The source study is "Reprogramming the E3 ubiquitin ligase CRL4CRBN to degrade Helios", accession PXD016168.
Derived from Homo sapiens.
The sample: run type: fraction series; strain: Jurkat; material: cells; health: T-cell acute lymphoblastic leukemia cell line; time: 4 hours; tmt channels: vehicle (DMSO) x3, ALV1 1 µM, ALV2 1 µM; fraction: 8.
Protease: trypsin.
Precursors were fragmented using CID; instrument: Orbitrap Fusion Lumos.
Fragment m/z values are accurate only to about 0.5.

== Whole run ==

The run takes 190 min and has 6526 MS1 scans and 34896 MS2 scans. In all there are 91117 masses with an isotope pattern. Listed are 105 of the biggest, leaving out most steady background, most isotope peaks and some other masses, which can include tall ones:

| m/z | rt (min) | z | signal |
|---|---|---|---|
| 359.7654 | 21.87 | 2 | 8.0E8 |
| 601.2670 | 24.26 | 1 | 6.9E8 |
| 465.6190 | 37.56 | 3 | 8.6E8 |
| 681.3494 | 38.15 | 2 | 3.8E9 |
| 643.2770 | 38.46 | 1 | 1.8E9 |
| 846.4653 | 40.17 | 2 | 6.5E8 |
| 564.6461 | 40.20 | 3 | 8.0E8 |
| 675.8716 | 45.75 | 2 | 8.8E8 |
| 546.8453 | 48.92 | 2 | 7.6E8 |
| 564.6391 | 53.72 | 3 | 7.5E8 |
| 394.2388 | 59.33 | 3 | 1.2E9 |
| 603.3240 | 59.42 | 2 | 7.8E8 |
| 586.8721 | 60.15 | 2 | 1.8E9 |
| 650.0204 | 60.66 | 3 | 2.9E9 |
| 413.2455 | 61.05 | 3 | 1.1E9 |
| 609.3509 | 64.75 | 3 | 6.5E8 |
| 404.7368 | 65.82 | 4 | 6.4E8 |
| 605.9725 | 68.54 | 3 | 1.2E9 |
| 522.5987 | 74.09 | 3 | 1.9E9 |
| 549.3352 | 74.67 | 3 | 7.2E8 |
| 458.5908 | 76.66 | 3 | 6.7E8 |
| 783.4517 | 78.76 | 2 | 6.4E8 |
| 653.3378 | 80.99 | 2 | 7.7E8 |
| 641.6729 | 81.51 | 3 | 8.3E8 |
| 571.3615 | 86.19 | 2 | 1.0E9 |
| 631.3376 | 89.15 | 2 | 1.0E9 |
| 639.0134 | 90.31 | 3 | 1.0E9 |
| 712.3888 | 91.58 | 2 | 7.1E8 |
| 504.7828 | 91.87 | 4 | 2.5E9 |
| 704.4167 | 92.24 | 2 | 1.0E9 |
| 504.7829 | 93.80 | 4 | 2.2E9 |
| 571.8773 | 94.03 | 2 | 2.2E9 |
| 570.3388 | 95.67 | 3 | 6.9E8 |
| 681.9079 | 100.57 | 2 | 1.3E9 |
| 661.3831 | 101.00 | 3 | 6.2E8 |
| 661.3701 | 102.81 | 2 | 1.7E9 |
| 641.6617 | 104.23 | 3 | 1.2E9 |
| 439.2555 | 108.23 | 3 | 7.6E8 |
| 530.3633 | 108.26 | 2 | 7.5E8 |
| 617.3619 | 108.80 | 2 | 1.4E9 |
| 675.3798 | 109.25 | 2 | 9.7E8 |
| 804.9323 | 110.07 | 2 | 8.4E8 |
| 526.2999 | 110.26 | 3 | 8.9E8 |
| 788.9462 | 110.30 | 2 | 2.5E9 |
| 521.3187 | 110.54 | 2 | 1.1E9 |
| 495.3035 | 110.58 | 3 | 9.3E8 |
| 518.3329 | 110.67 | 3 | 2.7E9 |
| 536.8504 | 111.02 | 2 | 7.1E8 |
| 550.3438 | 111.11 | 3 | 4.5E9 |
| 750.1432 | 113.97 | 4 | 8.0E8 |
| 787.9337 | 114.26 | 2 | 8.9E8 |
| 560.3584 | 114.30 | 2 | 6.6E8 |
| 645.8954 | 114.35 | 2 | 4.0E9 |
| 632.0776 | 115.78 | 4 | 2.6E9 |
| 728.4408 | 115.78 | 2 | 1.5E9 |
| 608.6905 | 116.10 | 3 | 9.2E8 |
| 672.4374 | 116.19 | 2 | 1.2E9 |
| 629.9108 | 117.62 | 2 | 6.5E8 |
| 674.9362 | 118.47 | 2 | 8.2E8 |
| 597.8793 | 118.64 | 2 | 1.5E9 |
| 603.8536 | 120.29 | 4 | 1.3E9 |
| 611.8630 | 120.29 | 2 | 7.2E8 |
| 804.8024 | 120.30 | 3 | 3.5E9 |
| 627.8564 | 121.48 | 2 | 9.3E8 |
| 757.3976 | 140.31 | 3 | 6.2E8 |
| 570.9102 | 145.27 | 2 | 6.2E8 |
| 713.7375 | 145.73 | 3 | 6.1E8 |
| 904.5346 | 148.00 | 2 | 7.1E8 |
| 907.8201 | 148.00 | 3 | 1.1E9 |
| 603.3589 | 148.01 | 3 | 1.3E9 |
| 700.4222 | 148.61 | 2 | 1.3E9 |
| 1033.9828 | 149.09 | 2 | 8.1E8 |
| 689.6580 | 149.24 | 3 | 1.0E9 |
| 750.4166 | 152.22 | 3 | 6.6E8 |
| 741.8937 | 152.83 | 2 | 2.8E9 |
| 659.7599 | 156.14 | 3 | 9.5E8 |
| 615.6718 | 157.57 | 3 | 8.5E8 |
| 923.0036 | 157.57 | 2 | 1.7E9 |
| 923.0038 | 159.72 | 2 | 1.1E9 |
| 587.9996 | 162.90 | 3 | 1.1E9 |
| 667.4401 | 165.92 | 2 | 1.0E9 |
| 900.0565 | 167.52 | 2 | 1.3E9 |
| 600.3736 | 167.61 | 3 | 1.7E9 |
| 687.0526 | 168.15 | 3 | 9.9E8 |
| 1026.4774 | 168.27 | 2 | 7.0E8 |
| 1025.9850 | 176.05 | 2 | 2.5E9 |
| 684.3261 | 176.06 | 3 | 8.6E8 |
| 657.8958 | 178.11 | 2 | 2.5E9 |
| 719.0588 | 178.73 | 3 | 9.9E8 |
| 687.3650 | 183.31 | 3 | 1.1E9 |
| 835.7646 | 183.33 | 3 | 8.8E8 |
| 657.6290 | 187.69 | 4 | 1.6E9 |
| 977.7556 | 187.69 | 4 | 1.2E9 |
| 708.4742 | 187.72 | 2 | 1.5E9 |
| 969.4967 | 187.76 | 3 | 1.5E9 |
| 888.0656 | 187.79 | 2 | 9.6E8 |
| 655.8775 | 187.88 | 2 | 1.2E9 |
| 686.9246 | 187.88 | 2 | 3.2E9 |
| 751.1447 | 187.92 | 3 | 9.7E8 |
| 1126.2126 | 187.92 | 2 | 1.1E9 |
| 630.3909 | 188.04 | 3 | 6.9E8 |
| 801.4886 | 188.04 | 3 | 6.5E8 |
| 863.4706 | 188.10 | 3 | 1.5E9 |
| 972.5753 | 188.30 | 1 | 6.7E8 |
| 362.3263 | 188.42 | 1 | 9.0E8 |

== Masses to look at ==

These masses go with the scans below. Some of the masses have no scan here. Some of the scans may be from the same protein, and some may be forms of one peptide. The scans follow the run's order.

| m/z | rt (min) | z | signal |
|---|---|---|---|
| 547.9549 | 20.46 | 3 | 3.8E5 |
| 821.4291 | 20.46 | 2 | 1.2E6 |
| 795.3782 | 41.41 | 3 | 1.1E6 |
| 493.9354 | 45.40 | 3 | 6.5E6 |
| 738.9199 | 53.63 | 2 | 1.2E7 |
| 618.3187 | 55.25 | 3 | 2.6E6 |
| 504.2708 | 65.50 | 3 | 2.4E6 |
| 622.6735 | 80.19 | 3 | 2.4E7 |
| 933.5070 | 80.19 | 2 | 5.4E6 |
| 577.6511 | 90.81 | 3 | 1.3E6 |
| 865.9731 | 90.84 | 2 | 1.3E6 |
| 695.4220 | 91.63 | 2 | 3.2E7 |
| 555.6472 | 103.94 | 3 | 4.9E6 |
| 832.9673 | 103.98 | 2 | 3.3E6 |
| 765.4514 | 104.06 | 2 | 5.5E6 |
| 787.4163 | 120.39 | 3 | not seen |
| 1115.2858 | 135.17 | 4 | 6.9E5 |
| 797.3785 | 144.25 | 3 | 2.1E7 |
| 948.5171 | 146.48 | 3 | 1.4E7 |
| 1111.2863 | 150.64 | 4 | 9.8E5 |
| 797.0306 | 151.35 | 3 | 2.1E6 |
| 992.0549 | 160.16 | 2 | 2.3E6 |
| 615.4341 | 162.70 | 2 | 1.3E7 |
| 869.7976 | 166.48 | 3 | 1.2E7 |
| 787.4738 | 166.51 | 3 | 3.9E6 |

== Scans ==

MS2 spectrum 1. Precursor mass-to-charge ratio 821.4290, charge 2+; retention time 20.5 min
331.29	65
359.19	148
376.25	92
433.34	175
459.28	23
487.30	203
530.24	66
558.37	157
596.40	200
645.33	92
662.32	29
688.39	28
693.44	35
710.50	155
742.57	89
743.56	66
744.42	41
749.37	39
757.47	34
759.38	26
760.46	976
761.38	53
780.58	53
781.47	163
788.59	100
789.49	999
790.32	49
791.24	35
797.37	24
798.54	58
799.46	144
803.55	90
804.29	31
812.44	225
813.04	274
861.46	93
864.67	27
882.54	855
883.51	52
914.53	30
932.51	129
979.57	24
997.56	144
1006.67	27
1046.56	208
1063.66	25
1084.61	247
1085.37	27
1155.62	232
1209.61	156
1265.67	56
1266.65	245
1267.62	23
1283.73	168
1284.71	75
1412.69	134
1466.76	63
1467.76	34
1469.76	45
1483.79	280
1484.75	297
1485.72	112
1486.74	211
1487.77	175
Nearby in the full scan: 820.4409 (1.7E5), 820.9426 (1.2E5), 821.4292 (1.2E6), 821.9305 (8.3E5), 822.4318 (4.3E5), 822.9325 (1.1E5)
Peak identities:
* 331.29 = a_1
* 359.19 = b_1
* 376.25 = y_1
* 433.34 = y_2
* 459.28 = a_2
* 487.30 = b_2
* 530.24 = a_3
* 558.37 = b_3
* 596.40 = y_3
* 645.33 = b_4
* 693.44 = y_4-NH3
* 710.50 = y_4
* 760.46 = b_5
* 761.38 = b_5 13C
* 781.47 = y_5
* 812.44 = p-H2O²⁺
* 861.46 = b_6
* 864.67 = y_6-H2O
* 882.54 = y_6
* 883.51 = y_6 13C
* 914.53 = b_7-H2O
* 932.51 = b_7
* 979.57 = y_7-H2O
* 997.56 = y_7
* 1046.56 = b_8
* 1084.61 = y_8
* 1155.62 = y_9
* 1209.61 = b_9
* 1265.67 = y_10-H2O
* 1266.65 = b_10
* 1267.62 = b_10 13C
* 1283.73 = y_10
* 1284.71 = y_10 13C
Peptide matches:
1) [TMT6plex]-EQASDTANYGK[TMT6plex] - high, 99%

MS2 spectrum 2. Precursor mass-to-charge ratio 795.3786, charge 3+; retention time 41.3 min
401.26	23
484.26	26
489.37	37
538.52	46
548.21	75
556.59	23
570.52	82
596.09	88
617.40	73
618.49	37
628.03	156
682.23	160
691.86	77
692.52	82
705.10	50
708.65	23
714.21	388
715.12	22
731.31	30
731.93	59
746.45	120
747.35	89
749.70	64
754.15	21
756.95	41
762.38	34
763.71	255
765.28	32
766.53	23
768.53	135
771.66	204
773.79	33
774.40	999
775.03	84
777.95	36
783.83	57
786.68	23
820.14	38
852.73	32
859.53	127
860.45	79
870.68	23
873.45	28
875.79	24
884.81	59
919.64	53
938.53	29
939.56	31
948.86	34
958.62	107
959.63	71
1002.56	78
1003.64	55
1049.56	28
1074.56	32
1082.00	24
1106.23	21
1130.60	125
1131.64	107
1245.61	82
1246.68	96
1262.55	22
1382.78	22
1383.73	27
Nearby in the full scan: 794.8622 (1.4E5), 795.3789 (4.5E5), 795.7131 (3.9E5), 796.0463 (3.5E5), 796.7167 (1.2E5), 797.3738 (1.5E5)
Peak identities:
* 401.26 = b_2
* 489.37 = y_4
* 570.52 = b_8²⁺
* 617.40 = y_5
* 618.49 = y_5 13C
* 628.03 = b_9²⁺
* 691.86 = y_12²⁺
* 714.21 = b_11²⁺
* 746.45 = y_6
* 763.71 = b_12²⁺
* 820.14 = b_13²⁺
* 859.53 = y_7
* 860.45 = y_7 13C
* 870.68 = y_15²⁺
* 873.45 = b_6
* 958.62 = y_8
* 959.63 = y_8 13C
* 1002.56 = b_7
* 1003.64 = b_7 13C
* 1130.60 = y_10
* 1131.64 = y_10 13C
* 1245.61 = y_11
* 1382.78 = y_12
Peptide matches:
1) [TMT6plex]-GNM[Oxidation]PPMEHDGDVIEQSNIR - fairly high, 95%

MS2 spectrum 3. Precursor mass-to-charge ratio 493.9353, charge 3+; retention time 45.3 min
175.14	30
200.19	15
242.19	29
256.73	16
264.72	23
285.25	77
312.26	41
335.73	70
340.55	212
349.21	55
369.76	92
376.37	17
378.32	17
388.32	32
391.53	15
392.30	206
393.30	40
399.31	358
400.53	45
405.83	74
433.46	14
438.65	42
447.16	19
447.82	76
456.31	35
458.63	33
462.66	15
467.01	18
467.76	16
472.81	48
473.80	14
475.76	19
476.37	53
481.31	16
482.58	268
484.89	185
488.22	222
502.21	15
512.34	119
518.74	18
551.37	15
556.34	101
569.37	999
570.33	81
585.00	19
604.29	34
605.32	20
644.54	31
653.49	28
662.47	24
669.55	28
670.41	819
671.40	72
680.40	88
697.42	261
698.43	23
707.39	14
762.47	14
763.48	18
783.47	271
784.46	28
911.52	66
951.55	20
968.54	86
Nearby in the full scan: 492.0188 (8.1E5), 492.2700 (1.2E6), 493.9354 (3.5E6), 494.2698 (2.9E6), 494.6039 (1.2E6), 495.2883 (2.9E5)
Peak identities:
* 175.14 = y_1
* 285.25 = y_5²⁺
* 312.26 = y_2
* 349.21 = y_6²⁺
* 392.30 = b_4²⁺
* 393.30 = b_1
* 399.31 = y_3
* 405.83 = y_7²⁺
* 456.31 = b_5²⁺
* 484.89 = b_6²⁺
* 488.22 = p-H2O³⁺
* 512.34 = y_4
* 556.34 = b_2
* 569.37 = y_5
* 570.33 = y_5 13C
* 670.41 = b_3
* 671.40 = b_3 13C
* 680.40 = y_6-NH3
* 697.42 = y_6
* 698.43 = y_6 13C
* 783.47 = b_4
* 784.46 = b_4 13C
* 911.52 = b_5
* 951.55 = b_6-NH3
* 968.54 = b_6
Peptide matches:
1) [TMT6plex]-YYNLQGISHR - high, 99%

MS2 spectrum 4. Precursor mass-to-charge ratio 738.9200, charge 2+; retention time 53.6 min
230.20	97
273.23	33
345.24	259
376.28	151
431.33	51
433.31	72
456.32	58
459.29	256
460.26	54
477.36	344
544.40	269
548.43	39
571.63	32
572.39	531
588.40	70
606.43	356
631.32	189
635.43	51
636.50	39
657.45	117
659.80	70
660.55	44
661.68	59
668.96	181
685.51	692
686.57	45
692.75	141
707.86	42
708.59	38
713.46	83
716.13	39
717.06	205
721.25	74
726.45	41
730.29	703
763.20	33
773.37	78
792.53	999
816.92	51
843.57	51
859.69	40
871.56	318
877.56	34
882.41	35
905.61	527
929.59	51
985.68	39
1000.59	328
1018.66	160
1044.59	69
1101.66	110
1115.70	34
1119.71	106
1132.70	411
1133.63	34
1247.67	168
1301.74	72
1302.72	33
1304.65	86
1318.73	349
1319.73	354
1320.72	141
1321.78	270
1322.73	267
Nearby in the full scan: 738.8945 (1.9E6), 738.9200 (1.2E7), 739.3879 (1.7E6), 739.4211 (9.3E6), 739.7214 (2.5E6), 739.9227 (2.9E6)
Peak identities:
* 345.24 = b_1
* 376.28 = y_1
* 431.33 = a_2
* 459.29 = b_2
* 477.36 = y_2
* 544.40 = a_3
* 572.39 = b_3
* 588.40 = y_3-H2O
* 606.43 = y_3
* 657.45 = a_4
* 685.51 = b_4
* 686.57 = b_4 13C
* 730.29 = p-H2O²⁺
* 792.53 = y_5
* 843.57 = a_6
* 871.56 = b_6
* 905.61 = y_6
* 1000.59 = b_7
* 1018.66 = y_7
* 1101.66 = b_8
* 1115.70 = y_8-NH3
* 1132.70 = y_8
* 1133.63 = y_8 13C
Peptide matches:
1) [TMT6plex]-DNLIGEETK[TMT6plex] - high, 99%

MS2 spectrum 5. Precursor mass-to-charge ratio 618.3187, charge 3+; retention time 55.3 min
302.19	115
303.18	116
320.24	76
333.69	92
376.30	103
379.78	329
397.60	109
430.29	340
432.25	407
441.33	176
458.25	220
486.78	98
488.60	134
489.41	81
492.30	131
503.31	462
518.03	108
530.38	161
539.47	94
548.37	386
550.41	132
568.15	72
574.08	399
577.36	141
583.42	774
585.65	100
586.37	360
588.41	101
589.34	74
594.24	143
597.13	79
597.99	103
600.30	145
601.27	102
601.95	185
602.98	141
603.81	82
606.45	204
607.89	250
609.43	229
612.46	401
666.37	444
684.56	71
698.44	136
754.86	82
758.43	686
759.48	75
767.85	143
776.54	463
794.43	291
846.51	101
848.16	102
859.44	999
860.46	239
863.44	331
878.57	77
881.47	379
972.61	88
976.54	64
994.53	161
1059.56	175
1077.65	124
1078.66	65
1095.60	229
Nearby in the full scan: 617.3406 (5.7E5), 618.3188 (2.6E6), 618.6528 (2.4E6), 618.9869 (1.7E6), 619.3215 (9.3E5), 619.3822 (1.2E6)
Peak identities:
* 302.19 = y_3
* 379.78 = y_6²⁺
* 430.29 = y_7²⁺
* 432.25 = b_2
* 441.33 = y_4-NH3 or b_6²⁺
* 458.25 = y_4
* 486.78 = y_8²⁺
* 503.31 = b_3
* 530.38 = y_9²⁺
* 539.47 = b_8-H2O²⁺
* 548.37 = b_8²⁺
* 583.42 = b_13³⁺
* 594.24 = y_10²⁺
* 607.89 = b_9-H2O²⁺
* 612.46 = p-H2O³⁺
* 666.37 = b_4
* 698.44 = b_10²⁺
* 754.86 = y_13²⁺
* 758.43 = y_6
* 759.48 = y_6 13C
* 776.54 = b_11²⁺
* 794.43 = b_5
* 859.44 = y_7
* 860.46 = y_7 13C
* 863.44 = b_6-H2O
* 881.47 = b_6
* 972.61 = y_8
* 976.54 = b_7-H2O
* 994.53 = b_7
* 1059.56 = y_9
* 1095.60 = b_8
Peptide matches:
1) [TMT6plex]-DSAYQSITHYRPVS - high, 99%

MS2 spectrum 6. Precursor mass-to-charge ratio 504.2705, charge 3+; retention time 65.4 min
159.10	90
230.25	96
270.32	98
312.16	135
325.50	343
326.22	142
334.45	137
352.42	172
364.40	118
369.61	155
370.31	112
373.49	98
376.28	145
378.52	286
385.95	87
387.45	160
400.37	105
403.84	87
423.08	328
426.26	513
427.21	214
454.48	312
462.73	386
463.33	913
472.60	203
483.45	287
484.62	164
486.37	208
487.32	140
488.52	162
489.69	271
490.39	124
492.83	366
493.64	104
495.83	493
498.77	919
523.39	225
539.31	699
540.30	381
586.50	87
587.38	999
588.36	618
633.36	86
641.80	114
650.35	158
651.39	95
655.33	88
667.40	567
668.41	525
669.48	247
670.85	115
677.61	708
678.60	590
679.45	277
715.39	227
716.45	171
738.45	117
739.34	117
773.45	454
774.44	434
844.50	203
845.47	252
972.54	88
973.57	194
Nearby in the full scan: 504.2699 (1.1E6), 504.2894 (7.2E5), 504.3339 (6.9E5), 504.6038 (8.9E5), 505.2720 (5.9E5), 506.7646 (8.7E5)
Peak identities:
* 159.10 = W immonium
* 270.32 = y_4²⁺
* 312.16 = y_2
* 334.45 = y_5²⁺
* 423.08 = b_5²⁺
* 426.26 = y_3
* 462.73 = y_7²⁺
* 539.31 = y_4
* 587.38 = b_3
* 650.35 = y_5-NH3
* 667.40 = y_5
* 738.45 = y_6
* 773.45 = b_4
* 844.50 = b_5
* 972.54 = b_6
Peptide matches:
1) [TMT6plex]-EIDWAQLNHR - high, 99%

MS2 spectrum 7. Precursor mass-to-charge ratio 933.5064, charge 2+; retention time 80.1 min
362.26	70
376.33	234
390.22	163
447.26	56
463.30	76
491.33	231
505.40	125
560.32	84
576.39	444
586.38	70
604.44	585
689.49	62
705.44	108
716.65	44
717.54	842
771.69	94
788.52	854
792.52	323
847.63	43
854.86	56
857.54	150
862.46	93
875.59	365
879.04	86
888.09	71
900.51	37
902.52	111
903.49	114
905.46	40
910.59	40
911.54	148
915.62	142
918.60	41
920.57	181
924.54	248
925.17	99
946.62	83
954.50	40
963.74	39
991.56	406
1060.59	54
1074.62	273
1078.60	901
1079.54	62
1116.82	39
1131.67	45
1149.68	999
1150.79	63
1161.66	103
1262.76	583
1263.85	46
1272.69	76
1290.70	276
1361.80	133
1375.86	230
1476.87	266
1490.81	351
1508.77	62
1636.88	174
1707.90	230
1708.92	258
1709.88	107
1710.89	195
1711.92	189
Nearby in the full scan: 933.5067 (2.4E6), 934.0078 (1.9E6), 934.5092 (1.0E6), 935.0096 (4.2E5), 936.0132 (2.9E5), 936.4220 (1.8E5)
Peak identities:
* 362.26 = a_1
* 376.33 = y_1
* 390.22 = b_1
* 463.30 = a_2
* 491.33 = b_2
* 505.40 = y_2
* 576.39 = y_3 or a_3
* 586.38 = b_3-H2O
* 604.44 = b_3
* 689.49 = a_4
* 705.44 = y_4
* 717.54 = b_4
* 788.52 = b_5
* 792.52 = y_5
* 847.63 = a_6
* 857.54 = b_6-H2O
* 875.59 = b_6
* 902.52 = y_6-H2O
* 903.49 = y_6-NH3
* 918.60 = a_7
* 920.57 = y_6
* 924.54 = p-H2O²⁺
* 946.62 = b_7
* 991.56 = y_7
* 1060.59 = y_8-H2O
* 1074.62 = b_8
* 1078.60 = y_8
* 1079.54 = y_8 13C
* 1131.67 = y_9-H2O
* 1149.68 = y_9
* 1150.79 = y_9 13C
* 1161.66 = b_9
* 1262.76 = y_10
* 1263.85 = y_10 13C
* 1272.69 = b_10-H2O
* 1290.70 = b_10
* 1361.80 = b_11
* 1375.86 = y_11
* 1476.87 = y_12
* 1490.81 = b_12
Peptide matches:
1) [TMT6plex]-C[Carbamidomethyl]TLLASAQSEAEK[TMT6plex] - high, 99%

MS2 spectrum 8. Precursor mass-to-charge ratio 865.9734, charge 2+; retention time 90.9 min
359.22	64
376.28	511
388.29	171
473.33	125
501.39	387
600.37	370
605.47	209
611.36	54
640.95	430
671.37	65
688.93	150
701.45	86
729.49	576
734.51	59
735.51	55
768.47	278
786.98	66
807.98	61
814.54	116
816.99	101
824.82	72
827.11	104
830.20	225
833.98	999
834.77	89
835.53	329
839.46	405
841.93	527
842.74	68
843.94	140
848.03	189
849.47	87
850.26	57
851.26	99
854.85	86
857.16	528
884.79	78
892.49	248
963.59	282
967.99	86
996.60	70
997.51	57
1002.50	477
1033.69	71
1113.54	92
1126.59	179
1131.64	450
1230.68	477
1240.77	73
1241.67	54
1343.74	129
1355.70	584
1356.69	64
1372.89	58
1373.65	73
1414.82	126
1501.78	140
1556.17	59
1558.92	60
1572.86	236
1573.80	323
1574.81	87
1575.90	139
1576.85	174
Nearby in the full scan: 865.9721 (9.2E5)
Peak identities:
* 359.22 = y_1-NH3
* 376.28 = y_1
* 388.29 = b_2
* 473.33 = a_3 or y_2-H2O
* 501.39 = b_3
* 600.37 = b_4
* 605.47 = y_3
* 701.45 = a_5
* 729.49 = b_5
* 768.47 = y_4
* 839.46 = y_5
* 857.16 = p-H2O²⁺
* 892.49 = b_6
* 963.59 = b_7
* 1002.50 = y_6
* 1113.54 = y_7-H2O
* 1126.59 = b_8
* 1131.64 = y_7
* 1230.68 = y_8
* 1240.77 = b_9
* 1241.67 = b_9 13C
* 1343.74 = y_9
* 1355.70 = b_10
* 1356.69 = b_10 13C
* 1414.82 = y_10
Peptide matches:
1) [TMT6plex]-SAIVEYAYNDK[TMT6plex] - high, 99%

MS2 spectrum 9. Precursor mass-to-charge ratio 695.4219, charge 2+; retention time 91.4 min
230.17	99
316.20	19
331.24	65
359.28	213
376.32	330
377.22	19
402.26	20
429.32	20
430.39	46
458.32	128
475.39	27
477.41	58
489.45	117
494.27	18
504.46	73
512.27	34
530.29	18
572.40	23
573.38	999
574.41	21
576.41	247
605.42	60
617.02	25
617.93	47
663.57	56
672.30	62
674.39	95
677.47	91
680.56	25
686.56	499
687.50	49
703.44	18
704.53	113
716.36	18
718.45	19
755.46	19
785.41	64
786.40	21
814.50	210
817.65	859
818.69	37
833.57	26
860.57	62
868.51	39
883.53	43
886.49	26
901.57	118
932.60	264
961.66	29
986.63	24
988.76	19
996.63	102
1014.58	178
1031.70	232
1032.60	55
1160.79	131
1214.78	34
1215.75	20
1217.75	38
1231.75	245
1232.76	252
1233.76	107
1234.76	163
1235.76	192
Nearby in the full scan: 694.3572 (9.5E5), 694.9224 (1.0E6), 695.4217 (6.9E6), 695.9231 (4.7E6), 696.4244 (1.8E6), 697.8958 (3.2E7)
Peak identities:
* 331.24 = a_1
* 359.28 = b_1
* 376.32 = y_1
* 377.22 = y_1 13C
* 430.39 = a_2
* 458.32 = b_2
* 489.45 = y_2
* 573.38 = b_3
* 574.41 = b_3 13C
* 576.41 = y_3
* 686.56 = p-H2O²⁺
* 704.53 = y_4
* 814.50 = b_5
* 817.65 = y_5
* 818.69 = y_5 13C
* 883.53 = b_6-H2O
* 901.57 = b_6
* 932.60 = y_6
* 986.63 = a_7
* 996.63 = b_7-H2O
* 1014.58 = b_7
* 1031.70 = y_7
* 1032.60 = y_7 13C
Peptide matches:
1) [TMT6plex]-EVDLQSLK[TMT6plex] - high, 99%

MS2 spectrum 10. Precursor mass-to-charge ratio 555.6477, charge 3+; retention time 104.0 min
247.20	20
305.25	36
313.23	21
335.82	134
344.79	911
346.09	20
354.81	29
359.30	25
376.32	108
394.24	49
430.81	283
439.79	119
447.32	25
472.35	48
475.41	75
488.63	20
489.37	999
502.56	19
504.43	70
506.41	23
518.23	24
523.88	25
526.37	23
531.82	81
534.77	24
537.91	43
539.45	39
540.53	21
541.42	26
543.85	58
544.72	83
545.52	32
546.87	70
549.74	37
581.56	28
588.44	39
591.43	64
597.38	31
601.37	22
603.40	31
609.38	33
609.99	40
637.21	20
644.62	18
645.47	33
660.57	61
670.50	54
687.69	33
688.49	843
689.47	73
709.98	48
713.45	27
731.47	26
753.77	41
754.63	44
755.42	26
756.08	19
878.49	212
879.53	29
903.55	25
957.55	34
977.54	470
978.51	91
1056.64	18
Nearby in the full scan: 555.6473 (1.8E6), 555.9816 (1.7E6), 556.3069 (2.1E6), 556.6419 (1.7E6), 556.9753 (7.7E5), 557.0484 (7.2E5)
Peak identities:
* 344.79 = y_4²⁺
* 359.30 = y_1-NH3
* 376.32 = y_1
* 394.24 = y_5²⁺
* 430.81 = b_6-H2O²⁺
* 439.79 = b_6²⁺
* 489.37 = b_7²⁺
* 504.43 = y_2
* 537.91 = b_8²⁺
* 591.43 = y_3
* 603.40 = y_9²⁺
* 645.47 = b_10²⁺
* 670.50 = y_4-H2O
* 688.49 = y_4
* 689.47 = y_4 13C
* 731.47 = b_5
* 878.49 = b_6
* 879.53 = b_6 13C
* 977.54 = b_7
* 978.51 = b_7 13C
Peptide matches:
1) [TMT6plex]-DDALSFVPSQK[TMT6plex] - high, 99%

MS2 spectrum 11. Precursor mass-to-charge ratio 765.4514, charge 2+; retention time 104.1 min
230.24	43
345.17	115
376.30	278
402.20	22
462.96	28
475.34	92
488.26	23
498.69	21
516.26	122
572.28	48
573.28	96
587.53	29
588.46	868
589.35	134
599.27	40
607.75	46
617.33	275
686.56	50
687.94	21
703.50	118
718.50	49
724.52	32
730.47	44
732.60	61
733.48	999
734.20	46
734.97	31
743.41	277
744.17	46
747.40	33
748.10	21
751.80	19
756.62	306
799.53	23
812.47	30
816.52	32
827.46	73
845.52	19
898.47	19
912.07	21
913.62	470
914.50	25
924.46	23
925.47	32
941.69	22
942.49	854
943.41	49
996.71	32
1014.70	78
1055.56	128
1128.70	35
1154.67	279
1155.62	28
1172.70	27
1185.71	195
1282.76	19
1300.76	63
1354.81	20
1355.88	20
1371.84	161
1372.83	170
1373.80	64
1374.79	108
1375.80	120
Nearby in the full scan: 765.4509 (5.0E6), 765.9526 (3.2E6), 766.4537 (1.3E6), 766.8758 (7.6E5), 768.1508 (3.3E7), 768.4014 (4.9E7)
Peak identities:
* 345.17 = b_1
* 376.30 = y_1
* 402.20 = b_2
* 475.34 = y_2
* 488.26 = a_3
* 516.26 = b_3
* 588.46 = y_3
* 599.27 = b_4-H2O
* 617.33 = b_4
* 703.50 = y_4
* 756.62 = p-H2O²⁺
* 816.52 = y_5
* 827.46 = b_6
* 913.62 = y_6
* 924.46 = b_7-H2O
* 925.47 = b_7-NH3
* 942.49 = b_7
* 943.41 = b_7 13C
* 996.71 = y_7-H2O
* 1014.70 = y_7
* 1055.56 = b_8
* 1128.70 = y_8
* 1154.67 = b_9
* 1155.62 = b_9 13C
* 1185.71 = y_9
Peptide matches:
1) [TMT6plex]-DGNTPLDLVK[TMT6plex] - high, 99%

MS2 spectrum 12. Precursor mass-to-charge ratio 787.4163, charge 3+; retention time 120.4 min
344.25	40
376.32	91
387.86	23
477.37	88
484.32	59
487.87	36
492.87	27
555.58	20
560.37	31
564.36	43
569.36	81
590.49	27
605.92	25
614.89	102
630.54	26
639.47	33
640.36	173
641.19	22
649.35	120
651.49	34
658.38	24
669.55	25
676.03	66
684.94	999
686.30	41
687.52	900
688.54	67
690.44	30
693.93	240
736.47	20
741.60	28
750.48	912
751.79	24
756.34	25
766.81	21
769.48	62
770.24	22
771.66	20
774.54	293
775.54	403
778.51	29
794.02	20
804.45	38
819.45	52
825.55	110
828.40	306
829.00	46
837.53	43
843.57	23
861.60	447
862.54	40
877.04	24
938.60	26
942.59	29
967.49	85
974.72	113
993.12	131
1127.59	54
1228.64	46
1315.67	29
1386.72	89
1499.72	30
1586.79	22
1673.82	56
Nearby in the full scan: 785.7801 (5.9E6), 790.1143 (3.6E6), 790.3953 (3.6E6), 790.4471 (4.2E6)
Peak identities:
* 344.25 = y_4²⁺
* 376.32 = y_1
* 387.86 = y_5²⁺
* 477.37 = y_2
* 487.87 = y_7²⁺
* 590.49 = y_3
* 605.92 = b_8-H2O²⁺
* 614.89 = b_8²⁺
* 649.35 = b_9-H2O²⁺
* 658.38 = b_9²⁺
* 669.55 = y_4-H2O
* 684.94 = b_10-H2O²⁺
* 687.52 = y_4
* 688.54 = y_4 13C
* 690.44 = b_4
* 693.93 = b_10²⁺
* 741.60 = b_11-H2O²⁺
* 750.48 = b_11²⁺
* 774.54 = y_5
* 804.45 = b_5
* 828.40 = b_13-H2O²⁺
* 837.53 = b_13²⁺
* 843.57 = y_6-H2O
* 861.60 = y_6
* 862.54 = y_6 13C
* 877.04 = b_14-H2O²⁺
* 942.59 = b_15²⁺
* 967.49 = b_6
* 974.72 = y_7
* 993.12 = b_16²⁺ or y_16-H2O²⁺
* 1127.59 = b_7
* 1228.64 = b_8
* 1315.67 = b_9
* 1386.72 = b_10
* 1499.72 = b_11
* 1586.79 = b_12
* 1673.82 = b_13
Peptide matches:
1) [TMT6plex]-QQGFNYC[Carbamidomethyl]TSAISSPLTK[TMT6plex] - high, 99%

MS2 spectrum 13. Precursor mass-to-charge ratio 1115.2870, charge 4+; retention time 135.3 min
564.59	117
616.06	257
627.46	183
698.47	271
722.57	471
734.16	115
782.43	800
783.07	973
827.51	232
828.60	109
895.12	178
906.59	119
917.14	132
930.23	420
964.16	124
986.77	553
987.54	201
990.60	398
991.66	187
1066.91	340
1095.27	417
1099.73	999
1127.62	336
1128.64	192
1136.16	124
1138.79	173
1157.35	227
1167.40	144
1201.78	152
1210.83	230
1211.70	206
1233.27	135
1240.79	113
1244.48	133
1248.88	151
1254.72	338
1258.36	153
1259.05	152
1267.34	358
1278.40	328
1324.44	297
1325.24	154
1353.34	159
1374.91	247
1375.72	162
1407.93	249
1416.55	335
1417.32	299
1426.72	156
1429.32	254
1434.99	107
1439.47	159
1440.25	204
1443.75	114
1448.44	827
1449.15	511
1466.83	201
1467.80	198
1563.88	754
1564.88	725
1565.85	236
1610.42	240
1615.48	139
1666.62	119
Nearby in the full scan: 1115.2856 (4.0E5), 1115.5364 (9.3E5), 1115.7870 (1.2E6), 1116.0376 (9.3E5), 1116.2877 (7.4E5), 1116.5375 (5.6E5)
Peak identities:
* 564.59 = y_9²⁺
* 616.06 = b_9²⁺
* 627.46 = y_5
* 698.47 = y_6
* 722.57 = b_11²⁺
* 734.16 = y_12²⁺
* 782.43 = y_13²⁺
* 827.51 = y_7
* 828.60 = y_7 13C
* 906.59 = y_15²⁺
* 930.23 = b_15²⁺
* 986.77 = b_16²⁺
* 990.60 = y_8
* 991.66 = y_8 13C
* 1066.91 = b_17²⁺
* 1095.27 = b_18²⁺
* 1127.62 = y_9
* 1128.64 = y_9 13C
* 1138.79 = b_19²⁺
* 1167.40 = b_20²⁺
* 1201.78 = b_21-H2O²⁺
* 1210.83 = b_21²⁺
* 1240.79 = y_10
* 1244.48 = y_22²⁺
* 1254.72 = b_32³⁺
* 1258.36 = b_22-H2O²⁺
* 1267.34 = b_22²⁺
* 1278.40 = b_33³⁺
* 1324.44 = b_23²⁺
* 1374.91 = b_24²⁺
* 1416.55 = y_25²⁺
* 1426.72 = b_11-NH3
* 1443.75 = b_11
* 1448.44 = b_25²⁺
* 1466.83 = y_12
* 1467.80 = y_12 13C
* 1563.88 = y_13
* 1564.88 = y_13 13C
* 1666.62 = b_29²⁺
Peptide matches:
1) [TMT6plex]-NSTIRPGC[Carbamidomethyl]DVNPSC[Carbamidomethyl]ALC[Carbamidomethyl]GSGSINTM[Oxidation]PPEIHYEAPLLER - high, 99%

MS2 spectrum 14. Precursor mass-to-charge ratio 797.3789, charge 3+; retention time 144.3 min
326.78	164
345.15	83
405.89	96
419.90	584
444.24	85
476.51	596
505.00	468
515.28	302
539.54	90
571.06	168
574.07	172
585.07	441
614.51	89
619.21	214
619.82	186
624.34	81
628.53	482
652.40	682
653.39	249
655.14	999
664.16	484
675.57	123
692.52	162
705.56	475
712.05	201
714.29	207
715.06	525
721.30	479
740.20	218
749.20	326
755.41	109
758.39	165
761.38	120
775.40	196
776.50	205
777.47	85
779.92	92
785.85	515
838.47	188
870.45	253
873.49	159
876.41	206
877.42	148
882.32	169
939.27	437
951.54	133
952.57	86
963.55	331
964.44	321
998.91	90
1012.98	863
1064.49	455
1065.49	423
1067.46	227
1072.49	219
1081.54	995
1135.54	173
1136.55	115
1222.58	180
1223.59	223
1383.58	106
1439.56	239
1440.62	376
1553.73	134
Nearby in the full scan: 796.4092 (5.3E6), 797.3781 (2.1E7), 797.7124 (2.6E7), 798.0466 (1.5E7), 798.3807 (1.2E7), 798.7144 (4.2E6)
Peak identities:
* 326.78 = b_4²⁺
* 345.15 = b_1
* 419.90 = b_5²⁺
* 444.24 = b_2
* 476.51 = b_6²⁺
* 505.00 = b_7²⁺
* 515.28 = b_3
* 585.07 = b_8²⁺
* 624.34 = a_4
* 628.53 = b_9²⁺ or y_5
* 652.40 = b_4
* 653.39 = b_4 13C
* 655.14 = b_10-H2O²⁺
* 664.16 = b_10²⁺
* 705.56 = b_11-H2O²⁺
* 714.29 = b_11²⁺
* 721.30 = b_17³⁺
* 775.40 = y_6
* 838.47 = b_5
* 876.41 = y_7
* 877.42 = y_7 13C
* 882.32 = b_14²⁺
* 939.27 = b_15²⁺
* 951.54 = b_6
* 952.57 = b_6 13C
* 963.55 = y_8
* 1012.98 = b_16²⁺
* 1064.49 = y_9
* 1135.54 = y_10
* 1136.55 = y_10 13C
* 1222.58 = y_11
* 1439.56 = y_13
Peptide matches:
1) [TMT6plex]-DVAHWLGC[Carbamidomethyl]SATSTFNFHPN - high, 99%

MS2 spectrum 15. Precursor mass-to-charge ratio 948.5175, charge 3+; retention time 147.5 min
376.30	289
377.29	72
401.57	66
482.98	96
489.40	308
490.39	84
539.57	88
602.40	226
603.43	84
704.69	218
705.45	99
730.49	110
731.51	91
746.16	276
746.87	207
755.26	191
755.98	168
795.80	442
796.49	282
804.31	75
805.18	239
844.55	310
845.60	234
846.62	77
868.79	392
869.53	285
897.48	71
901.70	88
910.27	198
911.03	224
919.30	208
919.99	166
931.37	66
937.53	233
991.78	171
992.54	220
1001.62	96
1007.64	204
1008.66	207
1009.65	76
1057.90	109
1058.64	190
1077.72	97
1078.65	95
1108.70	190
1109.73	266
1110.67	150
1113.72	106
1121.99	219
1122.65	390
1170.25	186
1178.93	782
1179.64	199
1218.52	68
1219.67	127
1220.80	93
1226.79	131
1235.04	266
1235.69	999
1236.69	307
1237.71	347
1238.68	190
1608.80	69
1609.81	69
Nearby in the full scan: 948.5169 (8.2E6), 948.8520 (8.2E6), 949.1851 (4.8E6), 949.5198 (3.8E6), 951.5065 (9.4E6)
Peak identities:
* 376.30 = y_1
* 377.29 = y_1 13C
* 401.57 = b_5²⁺
* 482.98 = b_6²⁺
* 489.40 = y_2
* 490.39 = y_2 13C
* 539.57 = b_7²⁺
* 602.40 = y_3
* 603.43 = y_3 13C
* 704.69 = b_10²⁺
* 730.49 = y_4
* 755.26 = b_11²⁺
* 804.31 = b_12²⁺
* 844.55 = y_5
* 868.79 = b_13²⁺
* 919.30 = b_14²⁺
* 1007.64 = y_6
* 1057.90 = b_16²⁺
* 1077.72 = b_7
* 1108.70 = y_7
* 1121.99 = b_17²⁺
* 1219.67 = y_8-NH3
* 1220.80 = y_8-NH3 13C
* 1235.04 = b_19²⁺
* 1236.69 = y_8
Peptide matches:
1) [TMT6plex]-IASHYYITNDTVQTYNQLLK[TMT6plex] - high, 99%

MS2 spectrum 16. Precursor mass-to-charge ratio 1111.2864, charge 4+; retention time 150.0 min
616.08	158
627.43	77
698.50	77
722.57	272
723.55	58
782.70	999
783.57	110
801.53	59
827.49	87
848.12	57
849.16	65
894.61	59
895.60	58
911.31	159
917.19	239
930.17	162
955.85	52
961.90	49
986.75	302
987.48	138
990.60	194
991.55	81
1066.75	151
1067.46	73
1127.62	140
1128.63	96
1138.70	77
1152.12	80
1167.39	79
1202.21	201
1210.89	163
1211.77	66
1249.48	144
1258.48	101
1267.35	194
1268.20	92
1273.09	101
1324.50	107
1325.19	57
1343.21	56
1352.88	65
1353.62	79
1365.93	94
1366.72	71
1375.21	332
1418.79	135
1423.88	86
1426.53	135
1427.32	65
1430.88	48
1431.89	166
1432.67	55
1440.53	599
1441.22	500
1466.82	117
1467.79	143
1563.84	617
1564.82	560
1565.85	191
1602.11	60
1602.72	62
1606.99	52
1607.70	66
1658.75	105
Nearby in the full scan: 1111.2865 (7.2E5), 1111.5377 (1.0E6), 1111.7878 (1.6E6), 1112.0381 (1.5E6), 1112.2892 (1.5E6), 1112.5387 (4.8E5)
Against scan 13, the neutral mass is about 16.00 Da lighter. Shared peaks include that scan's b_23²⁺, y_6, y_7, y_8, y_9, y_12, y_13 and y_13²⁺. Shifted by that mass, divided by the ion's charge: scan 13's b_25²⁺ to 1440.53, b_29²⁺ to 1658.75.
Peak identities:
* 616.08 = b_9²⁺
* 698.50 = y_6
* 722.57 = b_11²⁺
* 782.70 = y_13²⁺
* 801.53 = b_5
* 827.49 = y_7
* 848.12 = y_14²⁺
* 894.61 = b_14²⁺
* 930.17 = b_15²⁺
* 986.75 = b_16²⁺
* 990.60 = y_8
* 991.55 = y_8 13C
* 1066.75 = b_17²⁺
* 1127.62 = y_9
* 1128.63 = y_9 13C
* 1138.70 = b_19²⁺
* 1167.39 = b_20²⁺
* 1210.89 = b_21²⁺
* 1267.35 = b_22²⁺
* 1324.50 = b_23²⁺
* 1365.93 = b_24-H2O²⁺
* 1440.53 = b_25²⁺
* 1466.82 = y_12
* 1563.84 = y_13
* 1564.82 = y_13 13C
* 1606.99 = y_29²⁺
* 1658.75 = b_29²⁺
Peptide matches:
1) [TMT6plex]-NSTIRPGC[Carbamidomethyl]DVNPSC[Carbamidomethyl]ALC[Carbamidomethyl]GSGSINTMPPEIHYEAPLLER - high, 99%

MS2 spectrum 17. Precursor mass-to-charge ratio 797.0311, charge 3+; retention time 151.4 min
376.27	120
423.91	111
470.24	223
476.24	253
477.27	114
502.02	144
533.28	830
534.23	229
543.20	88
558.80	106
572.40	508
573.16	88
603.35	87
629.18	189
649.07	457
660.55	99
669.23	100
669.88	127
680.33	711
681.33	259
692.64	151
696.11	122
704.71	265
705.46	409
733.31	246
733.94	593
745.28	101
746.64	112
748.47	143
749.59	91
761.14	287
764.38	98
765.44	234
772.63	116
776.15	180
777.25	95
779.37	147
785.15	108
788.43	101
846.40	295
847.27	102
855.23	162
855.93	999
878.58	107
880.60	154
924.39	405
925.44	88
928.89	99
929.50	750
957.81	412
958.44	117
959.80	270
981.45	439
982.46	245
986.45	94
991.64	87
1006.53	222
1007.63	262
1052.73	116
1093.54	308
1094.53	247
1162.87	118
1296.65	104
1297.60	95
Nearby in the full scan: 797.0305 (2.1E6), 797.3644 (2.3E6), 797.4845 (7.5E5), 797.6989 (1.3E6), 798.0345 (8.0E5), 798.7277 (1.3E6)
Peak identities:
* 476.24 = y_4
* 533.28 = y_5
* 534.23 = y_5 13C
* 649.07 = y_12²⁺
* 660.55 = b_10-H2O²⁺
* 669.23 = b_10²⁺
* 680.33 = y_6
* 681.33 = y_6 13C
* 692.64 = y_13²⁺
* 733.31 = b_12²⁺
* 772.63 = y_14²⁺
* 846.40 = b_6
* 847.27 = b_6 13C
* 880.60 = y_16²⁺
* 924.39 = y_8
* 925.44 = y_8 13C
* 928.89 = b_15²⁺
* 957.81 = b_16²⁺
* 981.45 = y_9
* 982.46 = y_9 13C
* 986.45 = b_17²⁺
* 1006.53 = b_7
* 1093.54 = b_8
* 1094.53 = b_8 13C
* 1296.65 = y_12
* 1297.60 = y_12 13C
Peptide matches:
1) [TMT6plex]-SANQDTC[Carbamidomethyl]SPFAGMLFGGEDR - high, 99%

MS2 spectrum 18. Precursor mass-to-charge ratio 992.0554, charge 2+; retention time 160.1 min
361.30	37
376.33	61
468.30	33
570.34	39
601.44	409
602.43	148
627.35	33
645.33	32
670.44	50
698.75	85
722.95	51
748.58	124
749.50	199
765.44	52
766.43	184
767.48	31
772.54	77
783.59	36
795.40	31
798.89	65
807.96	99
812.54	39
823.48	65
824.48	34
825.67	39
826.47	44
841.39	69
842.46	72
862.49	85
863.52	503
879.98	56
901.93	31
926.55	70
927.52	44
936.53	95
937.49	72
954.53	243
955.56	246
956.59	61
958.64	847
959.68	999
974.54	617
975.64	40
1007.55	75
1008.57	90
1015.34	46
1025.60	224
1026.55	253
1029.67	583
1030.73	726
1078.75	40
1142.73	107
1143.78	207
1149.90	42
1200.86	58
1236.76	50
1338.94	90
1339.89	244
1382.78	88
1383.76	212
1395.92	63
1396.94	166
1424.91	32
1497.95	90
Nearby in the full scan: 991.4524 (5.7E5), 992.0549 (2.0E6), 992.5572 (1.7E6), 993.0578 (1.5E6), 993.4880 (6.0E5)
Peak identities:
* 376.33 = y_1
* 570.34 = b_5-H2O
* 601.44 = y_3
* 602.43 = y_3 13C
* 627.35 = b_6-H2O
* 645.33 = b_6
* 698.75 = y_11²⁺
* 748.58 = y_4
* 823.48 = b_8-H2O
* 824.48 = b_8-H2O 13C
* 841.39 = b_8
* 926.55 = a_9
* 936.53 = b_9-H2O
* 937.49 = b_9-H2O 13C
* 954.53 = b_9
* 958.64 = y_6
* 1007.55 = b_10-H2O
* 1008.57 = b_10-NH3
* 1025.60 = b_10
* 1029.67 = y_7
* 1142.73 = y_8
* 1338.94 = y_10
* 1382.78 = b_13
* 1395.92 = y_11
Peptide matches:
1) EEEVTGPVIAPLFPQK[TMT6plex] - high, 99%

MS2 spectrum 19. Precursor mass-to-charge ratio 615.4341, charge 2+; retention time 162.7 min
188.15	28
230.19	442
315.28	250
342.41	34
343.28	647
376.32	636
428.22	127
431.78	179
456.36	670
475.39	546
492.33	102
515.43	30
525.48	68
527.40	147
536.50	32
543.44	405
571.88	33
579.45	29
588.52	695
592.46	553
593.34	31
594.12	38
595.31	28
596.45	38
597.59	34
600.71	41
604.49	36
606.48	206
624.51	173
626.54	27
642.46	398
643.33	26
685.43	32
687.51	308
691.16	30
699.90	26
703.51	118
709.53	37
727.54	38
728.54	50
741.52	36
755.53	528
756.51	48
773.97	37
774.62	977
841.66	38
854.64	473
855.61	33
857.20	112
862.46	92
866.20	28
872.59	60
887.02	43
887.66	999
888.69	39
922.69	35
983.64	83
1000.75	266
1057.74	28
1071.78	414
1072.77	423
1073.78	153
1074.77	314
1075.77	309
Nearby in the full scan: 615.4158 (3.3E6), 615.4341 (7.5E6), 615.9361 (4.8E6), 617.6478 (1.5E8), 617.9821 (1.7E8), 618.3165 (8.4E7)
Peak identities:
* 315.28 = a_1
* 343.28 = b_1
* 376.32 = y_1
* 456.36 = b_2
* 475.39 = y_2
* 515.43 = a_3
* 525.48 = b_3-H2O
* 543.44 = b_3
* 588.52 = y_3
* 606.48 = p-H2O²⁺
* 624.51 = b_4-H2O
* 642.46 = b_4
* 643.33 = b_4 13C
* 687.51 = y_4
* 727.54 = a_5
* 755.53 = b_5
* 774.62 = y_5
* 854.64 = b_6
* 855.61 = b_6 13C
* 887.66 = y_6
* 888.69 = y_6 13C
Peptide matches:
1) [TMT6plex]-LLSVLVK[TMT6plex] - low, 60%
2) [TMT6plex]-LLSVIVK[TMT6plex] - low, 40%

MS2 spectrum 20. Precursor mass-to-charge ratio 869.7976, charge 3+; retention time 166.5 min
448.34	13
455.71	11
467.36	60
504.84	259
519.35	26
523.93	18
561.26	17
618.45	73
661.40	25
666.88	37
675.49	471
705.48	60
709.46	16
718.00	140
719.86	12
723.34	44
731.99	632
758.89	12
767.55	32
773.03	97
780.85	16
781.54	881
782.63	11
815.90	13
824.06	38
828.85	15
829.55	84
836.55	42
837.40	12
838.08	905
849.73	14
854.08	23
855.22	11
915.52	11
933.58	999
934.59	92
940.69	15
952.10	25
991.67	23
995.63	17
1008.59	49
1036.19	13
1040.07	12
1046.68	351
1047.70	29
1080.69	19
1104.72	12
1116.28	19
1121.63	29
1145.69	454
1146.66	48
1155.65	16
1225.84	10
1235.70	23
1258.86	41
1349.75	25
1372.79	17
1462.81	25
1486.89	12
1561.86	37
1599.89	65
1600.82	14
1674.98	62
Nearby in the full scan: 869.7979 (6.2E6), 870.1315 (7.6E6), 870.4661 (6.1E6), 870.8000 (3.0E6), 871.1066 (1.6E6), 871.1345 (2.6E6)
Peak identities:
* 467.36 = y_9²⁺
* 504.84 = b_7²⁺
* 519.35 = y_5
* 618.45 = y_6
* 675.49 = b_10²⁺
* 705.48 = y_7
* 731.99 = b_11²⁺
* 781.54 = b_12²⁺
* 836.55 = y_8
* 837.40 = y_8 13C
* 838.08 = b_13²⁺
* 933.58 = y_9
* 934.59 = y_9 13C
* 952.10 = b_15²⁺
* 991.67 = b_7-NH3
* 1008.59 = b_7
* 1046.68 = y_10
* 1047.70 = y_10 13C
* 1121.63 = b_8
* 1145.69 = y_11
* 1146.66 = y_11 13C
* 1235.70 = b_9
* 1258.86 = y_12
* 1349.75 = b_10
* 1462.81 = b_11
* 1486.89 = y_14
* 1561.86 = b_12
* 1599.89 = y_15
* 1600.82 = y_15 13C
* 1674.98 = b_13
Peptide matches:
1) [TMT6plex]-RGESSFDINNIVIPMSVAATTR - high, 99%

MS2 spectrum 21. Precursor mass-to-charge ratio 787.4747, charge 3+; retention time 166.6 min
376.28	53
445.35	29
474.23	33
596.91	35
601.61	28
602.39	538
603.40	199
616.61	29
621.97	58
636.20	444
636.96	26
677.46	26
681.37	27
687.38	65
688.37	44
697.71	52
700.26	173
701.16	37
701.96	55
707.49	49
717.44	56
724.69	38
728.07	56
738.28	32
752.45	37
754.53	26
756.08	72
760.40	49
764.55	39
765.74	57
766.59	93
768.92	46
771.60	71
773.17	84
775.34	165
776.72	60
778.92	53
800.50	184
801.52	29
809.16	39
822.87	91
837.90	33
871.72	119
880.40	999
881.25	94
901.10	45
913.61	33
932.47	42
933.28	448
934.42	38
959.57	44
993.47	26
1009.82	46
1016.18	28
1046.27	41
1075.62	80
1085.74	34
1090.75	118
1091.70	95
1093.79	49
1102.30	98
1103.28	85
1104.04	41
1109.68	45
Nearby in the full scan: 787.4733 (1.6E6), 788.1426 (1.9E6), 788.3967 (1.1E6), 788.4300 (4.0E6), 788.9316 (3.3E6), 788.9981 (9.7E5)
Peak identities:
* 376.28 = y_1
* 602.39 = y_3
* 603.40 = y_3 13C
* 636.20 = b_7²⁺
* 687.38 = b_4
* 700.26 = y_4-NH3
* 701.16 = y_4-NH3 13C
* 717.44 = y_4
* 724.69 = y_8²⁺
* 800.50 = b_5
* 801.52 = b_5 13C
* 822.87 = b_10²⁺
* 880.40 = b_11²⁺
* 913.61 = b_6
* 1090.75 = y_7
* 1091.70 = y_7 13C
Peptide matches:
1) [TMT6plex]-TINEILK[TMT6plex]PYIDPEK[TMT6plex] - high, 99%

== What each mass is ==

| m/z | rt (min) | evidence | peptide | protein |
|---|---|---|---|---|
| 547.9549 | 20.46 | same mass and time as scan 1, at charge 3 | [TMT6plex]-EQASDTANYGK[TMT6plex] | SMG6 |
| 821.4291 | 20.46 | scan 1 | [TMT6plex]-EQASDTANYGK[TMT6plex] | SMG6 |
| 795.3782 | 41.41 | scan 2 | [TMT6plex]-GNM[Oxidation]PPMEHDGDVIEQSNIR | CSPP1 |
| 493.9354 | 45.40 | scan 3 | [TMT6plex]-YYNLQGISHR | SNRNP200 |
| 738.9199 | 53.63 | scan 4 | [TMT6plex]-DNLIGEETK[TMT6plex] | CSPP1 |
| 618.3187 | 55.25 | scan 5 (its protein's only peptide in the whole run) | [TMT6plex]-DSAYQSITHYRPVS | EMD (rests on one peptide) |
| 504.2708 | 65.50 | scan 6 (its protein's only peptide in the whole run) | [TMT6plex]-EIDWAQLNHR | PRKCH (rests on one peptide) |
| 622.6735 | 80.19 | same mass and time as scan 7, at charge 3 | [TMT6plex]-C[Carbamidomethyl]TLLASAQSEAEK[TMT6plex] | SNRNP200 |
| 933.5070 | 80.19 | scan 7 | [TMT6plex]-C[Carbamidomethyl]TLLASAQSEAEK[TMT6plex] | SNRNP200 |
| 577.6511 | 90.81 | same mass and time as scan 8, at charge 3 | [TMT6plex]-SAIVEYAYNDK[TMT6plex] | PUM3 |
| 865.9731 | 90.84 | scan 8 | [TMT6plex]-SAIVEYAYNDK[TMT6plex] | PUM3 |
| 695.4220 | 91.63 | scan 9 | [TMT6plex]-EVDLQSLK[TMT6plex] | KANSL1 |
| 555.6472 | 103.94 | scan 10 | [TMT6plex]-DDALSFVPSQK[TMT6plex] | AKAP13 |
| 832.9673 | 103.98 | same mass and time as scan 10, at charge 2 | [TMT6plex]-DDALSFVPSQK[TMT6plex] | AKAP13 |
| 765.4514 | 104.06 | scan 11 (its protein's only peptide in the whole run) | [TMT6plex]-DGNTPLDLVK[TMT6plex] | TNKS (or a close relative) (rests on one peptide) |
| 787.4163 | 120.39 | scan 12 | [TMT6plex]-QQGFNYC[Carbamidomethyl]TSAISSPLTK[TMT6plex] | AKAP13 |
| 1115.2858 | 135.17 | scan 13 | [TMT6plex]-NSTIRPGC[Carbamidomethyl]DVNPSC[Carbamidomethyl]ALC[Carbamidomethyl]GSGSINTM[Oxidation]PPEIHYEAPLLER | KANSL1 |
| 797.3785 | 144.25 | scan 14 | [TMT6plex]-DVAHWLGC[Carbamidomethyl]SATSTFNFHPN | SNRNP200 |
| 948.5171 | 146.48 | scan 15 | [TMT6plex]-IASHYYITNDTVQTYNQLLK[TMT6plex] | SNRNP200 |
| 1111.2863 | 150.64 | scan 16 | [TMT6plex]-NSTIRPGC[Carbamidomethyl]DVNPSC[Carbamidomethyl]ALC[Carbamidomethyl]GSGSINTMPPEIHYEAPLLER | KANSL1 |
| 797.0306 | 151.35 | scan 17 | [TMT6plex]-SANQDTC[Carbamidomethyl]SPFAGMLFGGEDR | CSPP1 |
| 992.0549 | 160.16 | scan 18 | EEEVTGPVIAPLFPQK[TMT6plex] | SNRNP200 |
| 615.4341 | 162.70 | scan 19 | [TMT6plex]-LLSVLVK[TMT6plex] (I or L uncertain) | CYP20A1 (or a close relative) |
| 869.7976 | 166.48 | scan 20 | [TMT6plex]-RGESSFDINNIVIPMSVAATTR | KANSL1 |
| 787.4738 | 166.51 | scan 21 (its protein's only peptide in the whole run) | [TMT6plex]-TINEILK[TMT6plex]PYIDPEK[TMT6plex] | ZNHIT6 (rests on one peptide) |

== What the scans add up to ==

- Scans 2, 4 and 17: 3 peptides of Centrosome and spindle pole-associated protein 1 (CSPP1, Q1MSJ5). These scans cover residues 359-377, 394-413 and 868-876 of its 1256 residues.
- Scans 3, 7, 14, 15 and 18: 5 peptides of U5 small nuclear ribonucleoprotein 200 kDa helicase (SNRNP200, O75643). These scans cover residues 331-343, 987-1006, 1499-1517, 1770-1779 and 2044-2059 of its 2136 residues.
- Scans 9, 13, 16 and 20: 3 peptides of KAT8 regulatory NSL complex subunit 1 (KANSL1, Q7Z3B3). These scans cover residues 620-657, 855-876 and 892-899 of its 1105 residues.
- Scans 10 and 12: 2 peptides of A-kinase anchor protein 13 (AKAP13, Q12802). These scans cover residues 799-809 and 1671-1687 of its 2813 residues.